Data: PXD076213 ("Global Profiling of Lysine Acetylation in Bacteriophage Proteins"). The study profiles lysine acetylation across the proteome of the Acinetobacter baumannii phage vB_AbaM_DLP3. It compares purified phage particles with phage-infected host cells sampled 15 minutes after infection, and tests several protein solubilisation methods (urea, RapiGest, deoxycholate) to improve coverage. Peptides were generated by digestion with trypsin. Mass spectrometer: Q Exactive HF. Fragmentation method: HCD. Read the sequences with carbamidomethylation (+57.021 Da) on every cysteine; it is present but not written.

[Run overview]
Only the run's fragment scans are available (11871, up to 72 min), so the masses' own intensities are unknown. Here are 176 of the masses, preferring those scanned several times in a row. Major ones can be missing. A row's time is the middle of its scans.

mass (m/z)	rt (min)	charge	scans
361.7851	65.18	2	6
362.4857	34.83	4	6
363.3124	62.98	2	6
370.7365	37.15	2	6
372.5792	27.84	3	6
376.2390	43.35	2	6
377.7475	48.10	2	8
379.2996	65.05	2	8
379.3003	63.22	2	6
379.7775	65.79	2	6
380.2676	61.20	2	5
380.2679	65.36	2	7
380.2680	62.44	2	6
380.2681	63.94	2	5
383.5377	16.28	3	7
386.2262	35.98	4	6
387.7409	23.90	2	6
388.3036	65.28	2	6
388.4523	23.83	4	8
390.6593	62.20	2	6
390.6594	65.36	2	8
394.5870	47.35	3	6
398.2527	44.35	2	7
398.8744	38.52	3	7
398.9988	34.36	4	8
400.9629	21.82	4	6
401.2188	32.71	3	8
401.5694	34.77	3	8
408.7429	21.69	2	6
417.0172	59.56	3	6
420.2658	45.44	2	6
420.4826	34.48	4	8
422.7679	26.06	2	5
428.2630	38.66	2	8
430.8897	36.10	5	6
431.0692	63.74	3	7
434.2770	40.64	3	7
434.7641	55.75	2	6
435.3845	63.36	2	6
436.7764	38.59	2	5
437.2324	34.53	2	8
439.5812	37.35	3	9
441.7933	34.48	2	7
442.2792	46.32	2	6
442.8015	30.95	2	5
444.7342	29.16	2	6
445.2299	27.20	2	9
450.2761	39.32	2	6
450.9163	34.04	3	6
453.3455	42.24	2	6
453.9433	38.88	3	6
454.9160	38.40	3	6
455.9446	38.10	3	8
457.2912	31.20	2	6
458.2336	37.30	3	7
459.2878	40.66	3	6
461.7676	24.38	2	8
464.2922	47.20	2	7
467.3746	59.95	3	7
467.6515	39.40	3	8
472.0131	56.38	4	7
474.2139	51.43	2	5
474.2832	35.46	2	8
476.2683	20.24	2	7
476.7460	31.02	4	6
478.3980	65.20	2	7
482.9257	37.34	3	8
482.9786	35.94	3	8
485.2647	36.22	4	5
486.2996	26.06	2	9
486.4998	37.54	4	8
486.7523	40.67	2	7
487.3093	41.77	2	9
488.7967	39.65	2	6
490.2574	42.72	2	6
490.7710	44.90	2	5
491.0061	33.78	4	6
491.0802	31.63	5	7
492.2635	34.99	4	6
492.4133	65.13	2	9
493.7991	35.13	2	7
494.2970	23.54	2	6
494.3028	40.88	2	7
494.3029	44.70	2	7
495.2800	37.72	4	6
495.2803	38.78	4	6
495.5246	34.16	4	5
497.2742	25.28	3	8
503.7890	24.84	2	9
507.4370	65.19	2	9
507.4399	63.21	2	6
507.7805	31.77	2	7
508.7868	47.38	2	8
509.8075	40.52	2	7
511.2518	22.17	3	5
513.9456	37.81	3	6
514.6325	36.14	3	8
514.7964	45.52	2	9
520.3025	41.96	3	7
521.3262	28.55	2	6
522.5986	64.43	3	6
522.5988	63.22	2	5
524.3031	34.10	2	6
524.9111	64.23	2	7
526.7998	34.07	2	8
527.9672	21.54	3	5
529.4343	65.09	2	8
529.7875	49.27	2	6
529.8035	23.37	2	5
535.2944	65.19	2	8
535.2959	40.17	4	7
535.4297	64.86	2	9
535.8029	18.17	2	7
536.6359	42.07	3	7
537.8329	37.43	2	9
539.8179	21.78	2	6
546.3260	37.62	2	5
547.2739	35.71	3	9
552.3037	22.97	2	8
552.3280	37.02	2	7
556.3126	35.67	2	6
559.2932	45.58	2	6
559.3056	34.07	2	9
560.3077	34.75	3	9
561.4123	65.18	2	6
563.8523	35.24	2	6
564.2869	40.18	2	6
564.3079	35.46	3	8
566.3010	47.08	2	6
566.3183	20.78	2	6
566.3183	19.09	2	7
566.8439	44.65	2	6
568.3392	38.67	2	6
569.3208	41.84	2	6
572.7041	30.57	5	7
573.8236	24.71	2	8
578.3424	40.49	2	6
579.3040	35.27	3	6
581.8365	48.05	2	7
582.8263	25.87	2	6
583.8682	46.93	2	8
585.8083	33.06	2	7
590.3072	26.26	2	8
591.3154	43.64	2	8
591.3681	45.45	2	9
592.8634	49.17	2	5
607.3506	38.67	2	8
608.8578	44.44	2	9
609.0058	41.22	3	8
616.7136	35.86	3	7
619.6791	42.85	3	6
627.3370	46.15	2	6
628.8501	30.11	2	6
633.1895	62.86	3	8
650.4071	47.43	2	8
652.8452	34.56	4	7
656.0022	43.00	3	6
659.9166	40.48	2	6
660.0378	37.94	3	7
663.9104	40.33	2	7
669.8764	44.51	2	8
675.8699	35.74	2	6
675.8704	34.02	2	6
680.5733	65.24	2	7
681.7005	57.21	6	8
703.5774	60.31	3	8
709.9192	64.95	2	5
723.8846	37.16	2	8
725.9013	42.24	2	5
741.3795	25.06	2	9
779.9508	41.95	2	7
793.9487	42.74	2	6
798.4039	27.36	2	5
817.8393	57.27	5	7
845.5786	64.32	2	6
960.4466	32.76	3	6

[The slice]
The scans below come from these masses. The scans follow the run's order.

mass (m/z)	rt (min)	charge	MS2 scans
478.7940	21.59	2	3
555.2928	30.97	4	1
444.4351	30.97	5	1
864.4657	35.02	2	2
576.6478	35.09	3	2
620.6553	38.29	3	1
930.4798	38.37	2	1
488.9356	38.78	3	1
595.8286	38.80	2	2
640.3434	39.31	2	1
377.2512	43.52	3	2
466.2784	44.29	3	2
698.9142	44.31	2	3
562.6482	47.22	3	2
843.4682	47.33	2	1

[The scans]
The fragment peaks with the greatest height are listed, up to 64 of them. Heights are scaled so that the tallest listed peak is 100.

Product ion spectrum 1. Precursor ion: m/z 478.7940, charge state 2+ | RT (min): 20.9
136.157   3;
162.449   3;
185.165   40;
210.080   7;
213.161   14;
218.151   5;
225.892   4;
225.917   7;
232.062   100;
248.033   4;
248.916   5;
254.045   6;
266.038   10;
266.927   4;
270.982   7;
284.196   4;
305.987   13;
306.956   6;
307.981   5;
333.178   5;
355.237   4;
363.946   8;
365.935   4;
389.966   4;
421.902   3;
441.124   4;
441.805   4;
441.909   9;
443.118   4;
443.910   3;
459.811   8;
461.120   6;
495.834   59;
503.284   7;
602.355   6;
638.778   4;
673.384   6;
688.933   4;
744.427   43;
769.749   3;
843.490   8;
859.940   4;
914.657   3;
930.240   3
Identified fragments: 218.15 [y2], 333.18 [y3], 503.28 [y5], 602.36 [y6], 673.38 [y7], 744.43 [y8], 843.49 [y9], 213.16 [b2], 284.20 [b3], 355.24 [b4], 185.17 [a2]
Top hit: IVAAVGLDAK
P(correct): 99%

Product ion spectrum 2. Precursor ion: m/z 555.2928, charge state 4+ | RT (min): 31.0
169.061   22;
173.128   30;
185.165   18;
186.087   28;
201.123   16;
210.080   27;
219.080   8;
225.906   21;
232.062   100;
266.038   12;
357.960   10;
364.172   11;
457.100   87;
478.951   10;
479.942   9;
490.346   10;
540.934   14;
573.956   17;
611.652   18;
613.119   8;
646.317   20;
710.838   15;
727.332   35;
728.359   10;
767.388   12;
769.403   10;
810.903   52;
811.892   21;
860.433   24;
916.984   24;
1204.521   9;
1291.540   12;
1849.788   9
Identified fragments: 727.33 [y6], 364.17 [y6^2], 646.32 [y11^2], 710.84 [y12^2], 767.39 [y13^2], 810.90 [y14^2], 540.93 [y14^3], 860.43 [y15^2], 573.96 [y15^3], 916.98 [y16^2], 611.65 [y16^3], 186.09 [b2], 169.06 [b2-NH3], 173.13 [int(SI-CO)], 201.12 [int(SI)]
Top hit: GQSILVSLEHEGLKPTHGCR
P(correct): 90%

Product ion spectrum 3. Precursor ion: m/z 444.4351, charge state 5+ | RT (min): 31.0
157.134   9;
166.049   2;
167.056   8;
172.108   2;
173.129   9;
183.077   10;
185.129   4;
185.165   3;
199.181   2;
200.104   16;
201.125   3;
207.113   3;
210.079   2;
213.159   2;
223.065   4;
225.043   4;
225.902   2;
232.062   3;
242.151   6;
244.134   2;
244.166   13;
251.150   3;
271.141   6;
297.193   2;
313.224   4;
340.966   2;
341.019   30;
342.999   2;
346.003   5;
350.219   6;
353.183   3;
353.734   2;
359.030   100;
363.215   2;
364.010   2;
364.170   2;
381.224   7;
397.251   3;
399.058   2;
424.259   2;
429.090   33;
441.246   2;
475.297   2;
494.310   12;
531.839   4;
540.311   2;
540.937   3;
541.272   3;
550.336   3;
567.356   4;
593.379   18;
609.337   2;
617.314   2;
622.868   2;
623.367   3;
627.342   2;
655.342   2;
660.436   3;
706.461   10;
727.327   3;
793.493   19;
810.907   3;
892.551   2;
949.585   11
Identified fragments: 727.33 [y6], 364.17 [y6^2], 810.91 [y14^2], 540.94 [y14^3], 617.31 [b12-NH3^2], 541.27 [y14^3 iso1]
Top hit: GQSILVSLEHEGLKPTHGCR
P(correct): 45%
Another precursor seems to contribute: AQALGVSLVIHPK (3+, m/z 444.94): 200.10 [b2], 244.17 [y2], 271.14 [b3], 381.22 [y3], 441.25 [b5], 494.31 [y4], 540.31 [b6], 593.38 [y5], 627.34 [b7], 706.46 [y6], 793.49 [y7], 949.59 [y9]

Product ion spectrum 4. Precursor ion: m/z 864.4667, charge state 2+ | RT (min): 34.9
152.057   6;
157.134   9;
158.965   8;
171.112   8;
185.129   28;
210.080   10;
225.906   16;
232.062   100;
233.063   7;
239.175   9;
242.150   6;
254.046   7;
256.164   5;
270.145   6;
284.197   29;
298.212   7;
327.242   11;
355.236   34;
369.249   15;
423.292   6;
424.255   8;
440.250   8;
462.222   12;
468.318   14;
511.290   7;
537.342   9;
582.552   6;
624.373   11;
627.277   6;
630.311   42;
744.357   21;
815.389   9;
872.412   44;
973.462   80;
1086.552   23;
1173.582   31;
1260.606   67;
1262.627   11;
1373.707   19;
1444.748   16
Identified fragments: 462.22 [y4], 630.31 [y6], 744.36 [y7], 815.39 [y8], 872.41 [y9], 973.46 [y10], 1086.55 [y11], 1173.58 [y12], 1260.61 [y13], 1373.71 [y14], 1444.75 [y15], 185.13 [b2], 284.20 [b3], 355.24 [b4], 468.32 [b5], 537.34 [b6-H2O], 624.37 [b7-H2O], 157.13 [a2], 327.24 [a4], 171.11 [int(AV)], 242.15 [int(AVA)]
Top hit: LAVALSSITGANPADAEK
P(correct): 99%

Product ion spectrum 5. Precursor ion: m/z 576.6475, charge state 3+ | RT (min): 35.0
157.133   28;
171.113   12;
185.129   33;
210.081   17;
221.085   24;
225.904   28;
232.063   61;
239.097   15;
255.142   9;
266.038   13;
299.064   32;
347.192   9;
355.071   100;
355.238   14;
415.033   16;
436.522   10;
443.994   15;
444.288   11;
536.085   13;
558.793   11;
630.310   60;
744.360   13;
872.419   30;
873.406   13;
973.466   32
Same neutral mass as scan 4, in a different charge state and at about the same time. Recurring here: that scan's b2, b4, y6, y7, y9 and y10.
Identified fragments: 347.19 [y3], 630.31 [y6], 744.36 [y7], 872.42 [y9], 973.47 [y10], 185.13 [b2], 355.24 [b4], 157.13 [a2]
Top hit: LAVALSSITGANPADAEK
P(correct): 90%

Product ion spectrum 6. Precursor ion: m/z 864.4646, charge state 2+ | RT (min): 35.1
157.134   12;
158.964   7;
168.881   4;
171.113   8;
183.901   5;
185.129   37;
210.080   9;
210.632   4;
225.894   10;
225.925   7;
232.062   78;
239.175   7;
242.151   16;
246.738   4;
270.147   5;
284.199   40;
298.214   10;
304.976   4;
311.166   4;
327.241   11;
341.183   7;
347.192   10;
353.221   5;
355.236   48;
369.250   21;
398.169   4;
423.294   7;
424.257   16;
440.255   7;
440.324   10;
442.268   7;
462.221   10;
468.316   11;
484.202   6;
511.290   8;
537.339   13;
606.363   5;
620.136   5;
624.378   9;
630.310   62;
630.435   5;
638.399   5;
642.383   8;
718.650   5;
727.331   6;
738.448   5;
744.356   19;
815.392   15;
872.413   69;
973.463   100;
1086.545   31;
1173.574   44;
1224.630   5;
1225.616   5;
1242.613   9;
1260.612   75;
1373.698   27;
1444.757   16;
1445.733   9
Same precursor as scan 4 and at about the same time. The peaks in common include that scan's y7, y8, y9, y10, y11, y12, y13 and y14.
Identified fragments: 347.19 [y3], 462.22 [y4], 630.31 [y6], 744.36 [y7], 815.39 [y8], 872.41 [y9], 973.46 [y10], 1086.55 [y11], 1173.57 [y12], 1260.61 [y13], 1373.70 [y14], 185.13 [b2], 284.20 [b3], 355.24 [b4], 468.32 [b5], 642.38 [b7], 727.33 [y7-NH3], 1242.61 [y13-H2O], 537.34 [b6-H2O], 624.38 [b7-H2O], 157.13 [a2], 327.24 [a4], 440.32 [a5], 171.11 [int(AV)], 242.15 [int(AVA)], 398.17 [int(NPAD)], 484.20 [int(PADAE)]
Top hit: LAVALSSITGANPADAEK
P(correct): 99%

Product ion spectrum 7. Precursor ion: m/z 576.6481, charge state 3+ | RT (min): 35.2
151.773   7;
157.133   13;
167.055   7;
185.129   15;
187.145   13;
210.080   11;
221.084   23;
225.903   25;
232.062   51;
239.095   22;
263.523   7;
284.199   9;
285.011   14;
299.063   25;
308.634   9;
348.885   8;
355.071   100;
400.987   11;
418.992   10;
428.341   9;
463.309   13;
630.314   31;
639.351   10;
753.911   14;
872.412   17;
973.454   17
Same precursor as scan 5 and at about the same time. The peaks in common include that scan's b2, y6, y9 and y10.
Identified fragments: 630.31 [y6], 872.41 [y9], 973.45 [y10], 185.13 [b2], 284.20 [b3], 157.13 [a2]
Top hit: LAVALSSITGANPADAEK
P(correct): 90%

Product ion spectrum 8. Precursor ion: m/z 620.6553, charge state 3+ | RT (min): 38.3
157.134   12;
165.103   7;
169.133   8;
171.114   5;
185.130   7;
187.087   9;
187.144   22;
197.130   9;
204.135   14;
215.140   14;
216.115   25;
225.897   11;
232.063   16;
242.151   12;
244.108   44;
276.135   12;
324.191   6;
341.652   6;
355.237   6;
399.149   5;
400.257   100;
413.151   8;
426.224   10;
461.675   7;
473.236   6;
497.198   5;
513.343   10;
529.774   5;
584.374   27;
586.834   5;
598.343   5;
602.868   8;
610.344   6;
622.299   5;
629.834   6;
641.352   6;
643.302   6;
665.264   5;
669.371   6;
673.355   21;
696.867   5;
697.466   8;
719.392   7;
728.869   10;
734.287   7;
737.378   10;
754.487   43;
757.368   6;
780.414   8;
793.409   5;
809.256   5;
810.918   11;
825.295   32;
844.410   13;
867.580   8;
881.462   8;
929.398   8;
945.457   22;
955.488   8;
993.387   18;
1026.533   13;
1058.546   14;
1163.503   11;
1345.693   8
Identified fragments: 204.14 [y2], 400.26 [y4], 513.34 [y5], 584.37 [y6], 697.47 [y7], 754.49 [y8], 867.58 [y9], 598.34 [y12^2], 185.13 [b2], 242.15 [b3], 665.26 [b6], 825.30 [b7], 993.39 [b9], 1163.50 [b11], 157.13 [a2], 355.24 [int(ALGI)]
Top hit: AIGM[+15.9949]EM[+15.9949]CPALGIAIPVGK
P(correct): 99%

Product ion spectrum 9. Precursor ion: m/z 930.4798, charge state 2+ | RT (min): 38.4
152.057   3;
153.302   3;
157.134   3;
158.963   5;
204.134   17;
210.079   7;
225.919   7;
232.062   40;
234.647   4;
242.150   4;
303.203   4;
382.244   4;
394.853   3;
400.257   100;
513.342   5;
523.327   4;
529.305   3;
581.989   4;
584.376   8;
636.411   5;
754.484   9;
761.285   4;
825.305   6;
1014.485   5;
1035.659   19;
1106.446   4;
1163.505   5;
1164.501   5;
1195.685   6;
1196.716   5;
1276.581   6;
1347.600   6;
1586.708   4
The same neutral mass as scan 8, in a different charge state and at about the same time. Recurring here: that scan's b3, b7, b11, y2, y4, y5, y6 and y8.
Identified fragments: 204.13 [y2], 303.20 [y3], 400.26 [y4], 513.34 [y5], 584.38 [y6], 754.48 [y8], 1035.66 [y11], 1195.69 [y12], 242.15 [b3], 825.31 [b7], 1163.51 [b11], 1276.58 [b12], 1347.60 [b13], 382.24 [y4-H2O], 157.13 [a2], 523.33 [int(PALGIA)], 1164.50 [b11 iso1]
Top hit: AIGM[+15.9949]EM[+15.9949]CPALGIAIPVGK
P(correct): 99%

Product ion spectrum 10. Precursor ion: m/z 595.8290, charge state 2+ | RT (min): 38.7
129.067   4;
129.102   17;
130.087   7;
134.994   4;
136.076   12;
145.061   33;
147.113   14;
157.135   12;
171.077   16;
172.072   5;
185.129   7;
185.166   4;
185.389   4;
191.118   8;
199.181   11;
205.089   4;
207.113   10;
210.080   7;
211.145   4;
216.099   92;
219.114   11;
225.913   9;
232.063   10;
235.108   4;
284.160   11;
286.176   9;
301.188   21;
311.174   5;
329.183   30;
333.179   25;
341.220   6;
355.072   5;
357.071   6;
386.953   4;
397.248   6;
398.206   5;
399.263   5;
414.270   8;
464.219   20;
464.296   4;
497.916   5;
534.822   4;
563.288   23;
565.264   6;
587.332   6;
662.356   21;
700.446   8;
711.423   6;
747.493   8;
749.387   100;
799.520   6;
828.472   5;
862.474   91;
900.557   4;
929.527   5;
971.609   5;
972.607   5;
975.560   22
Identified fragments: 147.11 [y1], 333.18 [y3], 464.22 [y4], 563.29 [y5], 662.36 [y6], 749.39 [y7], 862.47 [y8], 975.56 [y9], 145.06 [b2], 216.10 [b3], 329.18 [b4], 129.10 [y1-H2O], 130.09 [y1-NH3], 311.17 [b4-H2O], 301.19 [a4], 129.07 [int(GA)], 157.14 [int(AL-CO)], 185.13 [int(AL)], 286.18 [int(SVV)], 399.26 [int(LSVV)]
Top hit: SGALLSVVMGEK
P(correct): 99%

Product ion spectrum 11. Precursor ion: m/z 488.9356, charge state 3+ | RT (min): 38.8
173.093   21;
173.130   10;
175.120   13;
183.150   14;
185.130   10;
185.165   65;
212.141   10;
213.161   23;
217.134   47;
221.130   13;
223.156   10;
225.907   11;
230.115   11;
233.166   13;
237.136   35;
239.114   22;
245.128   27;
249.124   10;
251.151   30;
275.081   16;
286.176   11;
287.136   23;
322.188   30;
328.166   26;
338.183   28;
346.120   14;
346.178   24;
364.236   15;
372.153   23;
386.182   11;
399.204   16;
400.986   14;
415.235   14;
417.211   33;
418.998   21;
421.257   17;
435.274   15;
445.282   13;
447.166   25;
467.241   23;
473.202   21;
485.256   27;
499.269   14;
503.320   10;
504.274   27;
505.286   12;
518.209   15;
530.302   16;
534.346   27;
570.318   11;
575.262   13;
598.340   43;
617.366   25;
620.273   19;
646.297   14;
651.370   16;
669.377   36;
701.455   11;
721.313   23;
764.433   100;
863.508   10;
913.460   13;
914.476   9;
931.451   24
Identified fragments: 372.15 [y3], 473.20 [y4], 620.27 [y5], 721.31 [y6], 931.45 [y8], 421.26 [b4], 534.35 [b5], 913.46 [y8-H2O]
Top hit: VALHLPLTFTHES
P(correct): 90%

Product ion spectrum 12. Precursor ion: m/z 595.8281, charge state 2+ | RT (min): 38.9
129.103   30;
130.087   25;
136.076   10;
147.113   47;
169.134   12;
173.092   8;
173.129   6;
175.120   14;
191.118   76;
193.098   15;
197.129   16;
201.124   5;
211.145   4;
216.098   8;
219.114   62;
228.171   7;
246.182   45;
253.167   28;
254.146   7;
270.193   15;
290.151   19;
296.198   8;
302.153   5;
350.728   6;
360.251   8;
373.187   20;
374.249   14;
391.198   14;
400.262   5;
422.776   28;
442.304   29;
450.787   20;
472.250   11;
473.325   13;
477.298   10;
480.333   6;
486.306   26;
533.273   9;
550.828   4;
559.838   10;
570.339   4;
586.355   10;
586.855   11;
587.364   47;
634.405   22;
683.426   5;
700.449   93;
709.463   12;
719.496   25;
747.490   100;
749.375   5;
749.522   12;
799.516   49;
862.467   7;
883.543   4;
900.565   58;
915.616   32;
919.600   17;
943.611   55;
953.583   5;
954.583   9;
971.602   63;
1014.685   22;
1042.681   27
Same precursor as scan 10 and at about the same time. The peaks in common include that scan's b3, y1, y7 and y8.
Identified fragments: 147.11 [y1], 749.38 [y7], 862.47 [y8], 216.10 [b3], 129.10 [y1-H2O], 130.09 [y1-NH3]
Top hit: SGALLSVVMGEK
P(correct): 75%

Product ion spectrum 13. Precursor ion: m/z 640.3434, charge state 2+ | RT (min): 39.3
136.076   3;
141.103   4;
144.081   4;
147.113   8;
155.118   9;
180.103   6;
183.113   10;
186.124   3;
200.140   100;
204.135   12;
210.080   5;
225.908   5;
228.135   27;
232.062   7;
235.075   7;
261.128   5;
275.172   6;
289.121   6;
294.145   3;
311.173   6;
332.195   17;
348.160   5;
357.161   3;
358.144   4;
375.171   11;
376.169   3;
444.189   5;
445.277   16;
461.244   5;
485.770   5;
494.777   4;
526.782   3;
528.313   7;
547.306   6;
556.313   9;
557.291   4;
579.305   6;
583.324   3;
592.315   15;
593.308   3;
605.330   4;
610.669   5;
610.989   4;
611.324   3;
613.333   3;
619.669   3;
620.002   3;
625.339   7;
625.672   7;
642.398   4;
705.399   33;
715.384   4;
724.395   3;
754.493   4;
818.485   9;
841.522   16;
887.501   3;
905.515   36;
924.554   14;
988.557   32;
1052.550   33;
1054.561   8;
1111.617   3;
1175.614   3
Identified fragments: 147.11 [y1], 204.14 [y2], 275.17 [y3], 332.20 [y4], 445.28 [y5], 592.32 [y6], 705.40 [y7], 818.49 [y8], 905.52 [y9], 1052.55 [y10], 526.78 [y10^2], 583.32 [y11^2], 228.14 [b2], 375.17 [b3], 186.12 [y2-H2O], 528.31 [y6-CH4SO], 841.52 [y9-CH4SO], 887.50 [y9-H2O], 988.56 [y10-CH4SO], 494.78 [y10-CH4SO^2], 311.17 [b3-CH4SO], 357.16 [b3-H2O], 358.14 [b3-NH3], 444.19 [b4-H2O], 200.14 [a2], 235.08 [int(M[+15.9949]S)], 261.13 [int(IM[+15.9949])], 348.16 [int(IM[+15.9949]S)], 461.24 [int(IM[+15.9949]SL)]
Top hit: NIM[+15.9949]SLLM[+15.9949]LGAGK
P(correct): 99%

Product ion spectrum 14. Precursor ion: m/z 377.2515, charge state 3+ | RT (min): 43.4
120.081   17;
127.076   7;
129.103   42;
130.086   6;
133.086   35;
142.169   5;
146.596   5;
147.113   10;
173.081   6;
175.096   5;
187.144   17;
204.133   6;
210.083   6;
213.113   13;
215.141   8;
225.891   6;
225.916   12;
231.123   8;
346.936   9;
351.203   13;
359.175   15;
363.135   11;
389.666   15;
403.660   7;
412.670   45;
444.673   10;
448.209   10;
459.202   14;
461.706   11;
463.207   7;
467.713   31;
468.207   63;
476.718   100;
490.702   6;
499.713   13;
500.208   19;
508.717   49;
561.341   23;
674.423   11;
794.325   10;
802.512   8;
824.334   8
Identified fragments: 147.11 [y1], 204.13 [y2], 351.20 [y3], 561.34 [y5], 674.42 [y6], 802.51 [y7], 215.14 [b2], 129.10 [y1-H2O], 130.09 [y1-NH3], 187.14 [a2], 120.08 [imm F]
Top hit: LTLKLPLFGK
P(correct): 99%

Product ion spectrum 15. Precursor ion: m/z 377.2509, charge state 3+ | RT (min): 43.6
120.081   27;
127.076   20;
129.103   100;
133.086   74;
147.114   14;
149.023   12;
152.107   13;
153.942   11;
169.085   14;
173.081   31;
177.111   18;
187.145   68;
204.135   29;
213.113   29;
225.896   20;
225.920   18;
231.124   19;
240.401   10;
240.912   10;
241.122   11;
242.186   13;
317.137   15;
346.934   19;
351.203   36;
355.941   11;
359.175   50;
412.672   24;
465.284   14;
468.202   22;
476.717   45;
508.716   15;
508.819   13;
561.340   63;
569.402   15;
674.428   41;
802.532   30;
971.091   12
The same precursor as scan 14 and at about the same time. Recurring here: that scan's y1, y2, y3, y5 and y6.
Identified fragments: 147.11 [y1], 204.14 [y2], 351.20 [y3], 561.34 [y5], 674.43 [y6], 802.53 [y7], 508.82 [y9^2], 569.40 [b5], 129.10 [y1-H2O], 187.15 [a2], 120.08 [imm F]
Top hit: LTLKLPLFGK
P(correct): 99%

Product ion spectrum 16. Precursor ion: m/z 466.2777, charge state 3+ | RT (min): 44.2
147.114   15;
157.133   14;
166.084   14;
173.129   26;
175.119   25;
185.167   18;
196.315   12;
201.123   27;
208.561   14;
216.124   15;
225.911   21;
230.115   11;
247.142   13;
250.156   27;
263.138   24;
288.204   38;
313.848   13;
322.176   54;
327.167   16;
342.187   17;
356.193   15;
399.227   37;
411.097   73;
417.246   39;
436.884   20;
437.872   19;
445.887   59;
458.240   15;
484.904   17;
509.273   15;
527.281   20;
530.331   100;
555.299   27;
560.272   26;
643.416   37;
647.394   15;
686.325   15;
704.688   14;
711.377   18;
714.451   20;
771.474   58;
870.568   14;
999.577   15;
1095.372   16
Identified fragments: 175.12 [y1], 288.20 [y2], 417.25 [y3], 530.33 [y4], 643.42 [y5], 714.45 [y6], 771.47 [y7], 201.12 [b2], 399.23 [b4], 527.28 [b5], 509.27 [b5-H2O], 173.13 [a2], 327.17 [int(PTQ)], 356.19 [int(QVGA)]
Top hit: LSPTQVGAILELR
P(correct): 99%

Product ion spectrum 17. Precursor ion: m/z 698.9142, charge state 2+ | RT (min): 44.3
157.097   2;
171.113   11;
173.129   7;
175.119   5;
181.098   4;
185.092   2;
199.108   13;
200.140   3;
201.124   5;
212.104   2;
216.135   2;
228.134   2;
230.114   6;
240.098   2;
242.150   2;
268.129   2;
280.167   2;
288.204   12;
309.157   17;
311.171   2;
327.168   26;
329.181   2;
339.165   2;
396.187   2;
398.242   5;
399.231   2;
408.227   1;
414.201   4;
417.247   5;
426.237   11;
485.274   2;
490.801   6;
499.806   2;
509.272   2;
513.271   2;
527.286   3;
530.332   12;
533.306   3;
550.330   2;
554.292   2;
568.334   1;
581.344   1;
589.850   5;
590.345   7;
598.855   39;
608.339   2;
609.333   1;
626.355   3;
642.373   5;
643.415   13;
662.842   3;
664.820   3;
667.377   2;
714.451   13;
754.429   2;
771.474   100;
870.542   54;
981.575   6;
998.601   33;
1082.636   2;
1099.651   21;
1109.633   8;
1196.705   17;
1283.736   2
Same neutral mass as scan 16, in a different charge state and at about the same time. Shared peaks include that scan's b5, y1, y2, y3, y4, y5, y6 and y7.
Identified fragments: 175.12 [y1], 288.20 [y2], 417.25 [y3], 530.33 [y4], 643.42 [y5], 714.45 [y6], 771.47 [y7], 870.54 [y8], 998.60 [y9], 499.81 [y9^2], 1099.65 [y10], 550.33 [y10^2], 1196.71 [y11], 598.86 [y11^2], 1283.74 [y12], 642.37 [y12^2], 201.12 [b2], 527.29 [b5], 626.36 [b6], 1109.63 [b11], 981.58 [y9-NH3], 490.80 [y9-H2O^2], 589.85 [y11-H2O^2], 590.35 [y11-NH3^2], 280.17 [b3-H2O], 509.27 [b5-H2O], 608.34 [b6-H2O], 609.33 [b6-NH3], 173.13 [a2], 157.10 [int(VG)], 171.11 [int(PT-CO)], 181.10 [int(PT-H2O)], 185.09 [int(SP)], 199.11 [int(PT)], 200.14 [int(QV-CO)], 212.10 [int(TQ-H2O)], 228.13 [int(QV)], 230.11 [int(TQ)], 242.15 [int(GAI)], 309.16 [int(PTQ-H2O)], 311.17 [int(TQV-H2O)], 327.17 [int(PTQ)], 329.18 [int(TQV)], 414.20 [int(SPTQ)], 426.24 [int(PTQV)], 554.29 [int(PTQVGA)]
Top hit: LSPTQVGAILELR
P(correct): 99%

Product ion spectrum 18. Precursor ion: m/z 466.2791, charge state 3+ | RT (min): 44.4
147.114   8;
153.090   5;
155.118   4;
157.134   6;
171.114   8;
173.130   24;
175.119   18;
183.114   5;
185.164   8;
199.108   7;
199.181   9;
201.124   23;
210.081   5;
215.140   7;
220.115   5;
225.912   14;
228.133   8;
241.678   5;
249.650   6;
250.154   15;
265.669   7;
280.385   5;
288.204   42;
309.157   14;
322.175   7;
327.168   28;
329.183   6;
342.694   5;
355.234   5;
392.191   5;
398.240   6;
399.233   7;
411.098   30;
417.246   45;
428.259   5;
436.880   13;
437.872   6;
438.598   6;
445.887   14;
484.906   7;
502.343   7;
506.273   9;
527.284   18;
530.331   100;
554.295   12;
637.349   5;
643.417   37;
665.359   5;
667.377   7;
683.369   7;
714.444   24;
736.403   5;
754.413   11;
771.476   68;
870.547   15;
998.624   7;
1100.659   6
Same neutral mass as scan 17, in a different charge state and at about the same time. Recurring here: that scan's y1, y2, y3, y4, y5, y6, y7 and y8.
Identified fragments: 175.12 [y1], 288.20 [y2], 417.25 [y3], 530.33 [y4], 265.67 [y4^2], 643.42 [y5], 714.44 [y6], 771.48 [y7], 870.55 [y8], 201.12 [b2], 527.28 [b5], 683.37 [b7], 754.41 [b8], 399.23 [y3-H2O], 183.11 [b2-H2O], 665.36 [b7-H2O], 736.40 [b8-H2O], 173.13 [a2], 171.11 [int(PT-CO)], 199.11 [int(PT)], 228.13 [int(QV)], 309.16 [int(PTQ-H2O)], 327.17 [int(PTQ)], 329.18 [int(TQV)], 355.23 [int(GAIL)], 554.30 [int(PTQVGA)]
Top hit: LSPTQVGAILELR
P(correct): 99%

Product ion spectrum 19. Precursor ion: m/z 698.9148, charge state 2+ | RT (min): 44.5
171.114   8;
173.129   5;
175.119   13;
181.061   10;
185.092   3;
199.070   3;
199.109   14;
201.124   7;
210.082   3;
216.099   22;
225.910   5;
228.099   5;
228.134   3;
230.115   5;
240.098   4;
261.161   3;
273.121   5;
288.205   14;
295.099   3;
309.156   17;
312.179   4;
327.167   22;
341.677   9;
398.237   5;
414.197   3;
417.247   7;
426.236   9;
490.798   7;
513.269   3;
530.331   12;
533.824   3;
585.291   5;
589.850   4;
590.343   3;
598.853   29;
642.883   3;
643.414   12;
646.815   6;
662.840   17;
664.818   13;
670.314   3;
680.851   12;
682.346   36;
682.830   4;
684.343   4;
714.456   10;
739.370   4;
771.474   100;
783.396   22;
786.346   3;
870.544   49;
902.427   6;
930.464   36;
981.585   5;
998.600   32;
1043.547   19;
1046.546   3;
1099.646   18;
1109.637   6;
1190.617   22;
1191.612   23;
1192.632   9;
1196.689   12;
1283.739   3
The same neutral mass as scan 18, in a different charge state and at about the same time. Shared peaks include scan 18's y1, y2, y3, y4, y5, y6, y7 and y8.
Identified fragments: 175.12 [y1], 288.21 [y2], 417.25 [y3], 530.33 [y4], 643.41 [y5], 714.46 [y6], 771.47 [y7], 870.54 [y8], 998.60 [y9], 1099.65 [y10], 598.85 [y11^2], 1283.74 [y12], 201.12 [b2], 981.59 [y9-NH3], 490.80 [y9-H2O^2], 589.85 [y11-H2O^2], 590.34 [y11-NH3^2], 173.13 [a2], 171.11 [int(PT-CO)], 185.09 [int(SP)], 199.11 [int(PT)], 228.13 [int(QV)], 230.12 [int(TQ)], 309.16 [int(PTQ-H2O)], 327.17 [int(PTQ)], 414.20 [int(SPTQ)], 426.24 [int(PTQV)]
Top hit: LSPTQVGAILELR
P(correct): 99%

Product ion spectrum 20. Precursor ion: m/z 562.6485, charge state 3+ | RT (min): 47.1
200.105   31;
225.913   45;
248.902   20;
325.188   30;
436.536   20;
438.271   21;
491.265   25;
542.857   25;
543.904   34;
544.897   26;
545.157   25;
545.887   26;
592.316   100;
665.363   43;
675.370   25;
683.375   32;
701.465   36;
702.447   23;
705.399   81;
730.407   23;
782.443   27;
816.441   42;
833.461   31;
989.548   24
Identified fragments: 491.27 [y4], 592.32 [y5], 705.40 [y6], 833.46 [y7], 325.19 [b3], 438.27 [b4], 683.38 [b7], 782.44 [b8], 665.36 [b7-H2O], 200.11 [int(AQ)]
Top hit: LPNISASVAQLTACIK
P(correct): 99%

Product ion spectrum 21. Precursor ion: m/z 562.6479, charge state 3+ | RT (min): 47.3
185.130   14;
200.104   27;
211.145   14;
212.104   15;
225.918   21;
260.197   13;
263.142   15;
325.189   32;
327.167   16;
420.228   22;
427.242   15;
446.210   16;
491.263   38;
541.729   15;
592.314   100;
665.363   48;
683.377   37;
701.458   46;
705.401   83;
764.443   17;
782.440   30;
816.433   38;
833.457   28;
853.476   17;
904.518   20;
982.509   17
The same precursor as scan 20 and at about the same time. The peaks in common include scan 20's b3, b7, b8, y4, y5, y6 and y7.
Identified fragments: 260.20 [y2], 420.23 [y3], 491.26 [y4], 592.31 [y5], 705.40 [y6], 833.46 [y7], 211.15 [b2], 325.19 [b3], 683.38 [b7], 782.44 [b8], 853.48 [b9], 816.43 [y7-NH3], 665.36 [b7-H2O], 764.44 [b8-H2O], 200.10 [int(AQ)], 212.10 [int(PN)], 446.21 [int(LTAC)]
Top hit: LPNISASVAQLTACIK
P(correct): 99%

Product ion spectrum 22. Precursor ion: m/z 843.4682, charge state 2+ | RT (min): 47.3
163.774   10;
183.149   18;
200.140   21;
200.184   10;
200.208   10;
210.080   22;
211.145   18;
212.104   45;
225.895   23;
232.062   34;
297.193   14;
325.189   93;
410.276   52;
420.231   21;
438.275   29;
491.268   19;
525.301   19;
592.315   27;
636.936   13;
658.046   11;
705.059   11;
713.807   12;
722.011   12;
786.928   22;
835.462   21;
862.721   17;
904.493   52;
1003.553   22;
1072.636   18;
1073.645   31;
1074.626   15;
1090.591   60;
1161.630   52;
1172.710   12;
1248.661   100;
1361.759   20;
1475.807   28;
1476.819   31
The same neutral mass as scan 21, in a different charge state and at about the same time. Shared peaks include that scan's b2, b3, y3, y4 and y5.
Identified fragments: 420.23 [y3], 491.27 [y4], 592.32 [y5], 904.49 [y8], 1003.55 [y9], 1090.59 [y10], 1161.63 [y11], 1248.66 [y12], 1361.76 [y13], 1475.81 [y14], 786.93 [y15^2], 211.15 [b2], 325.19 [b3], 438.28 [b4], 525.30 [b5], 835.46 [b9-H2O], 183.15 [a2], 297.19 [a3], 410.28 [a4], 212.10 [int(PN)], 1476.82 [y14 iso1]
Top hit: LPNISASVAQLTACIK
P(correct): 99%

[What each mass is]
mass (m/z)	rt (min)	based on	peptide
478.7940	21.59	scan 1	IVAAVGLDAK
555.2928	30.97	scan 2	GQSILVSLEHEGLKPTHGCR
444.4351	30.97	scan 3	GQSILVSLEHEGLKPTHGCR (only a guess)
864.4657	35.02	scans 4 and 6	LAVALSSITGANPADAEK
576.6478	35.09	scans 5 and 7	LAVALSSITGANPADAEK
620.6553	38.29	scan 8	AIGM[+15.9949]EM[+15.9949]CPALGIAIPVGK
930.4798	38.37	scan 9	AIGM[+15.9949]EM[+15.9949]CPALGIAIPVGK
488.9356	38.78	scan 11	VALHLPLTFTHES
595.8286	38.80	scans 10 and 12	SGALLSVVMGEK
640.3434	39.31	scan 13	NIM[+15.9949]SLLM[+15.9949]LGAGK
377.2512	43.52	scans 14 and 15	LTLKLPLFGK
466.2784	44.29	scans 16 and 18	LSPTQVGAILELR
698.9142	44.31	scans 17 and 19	LSPTQVGAILELR
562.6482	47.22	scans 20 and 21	LPNISASVAQLTACIK
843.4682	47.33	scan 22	LPNISASVAQLTACIK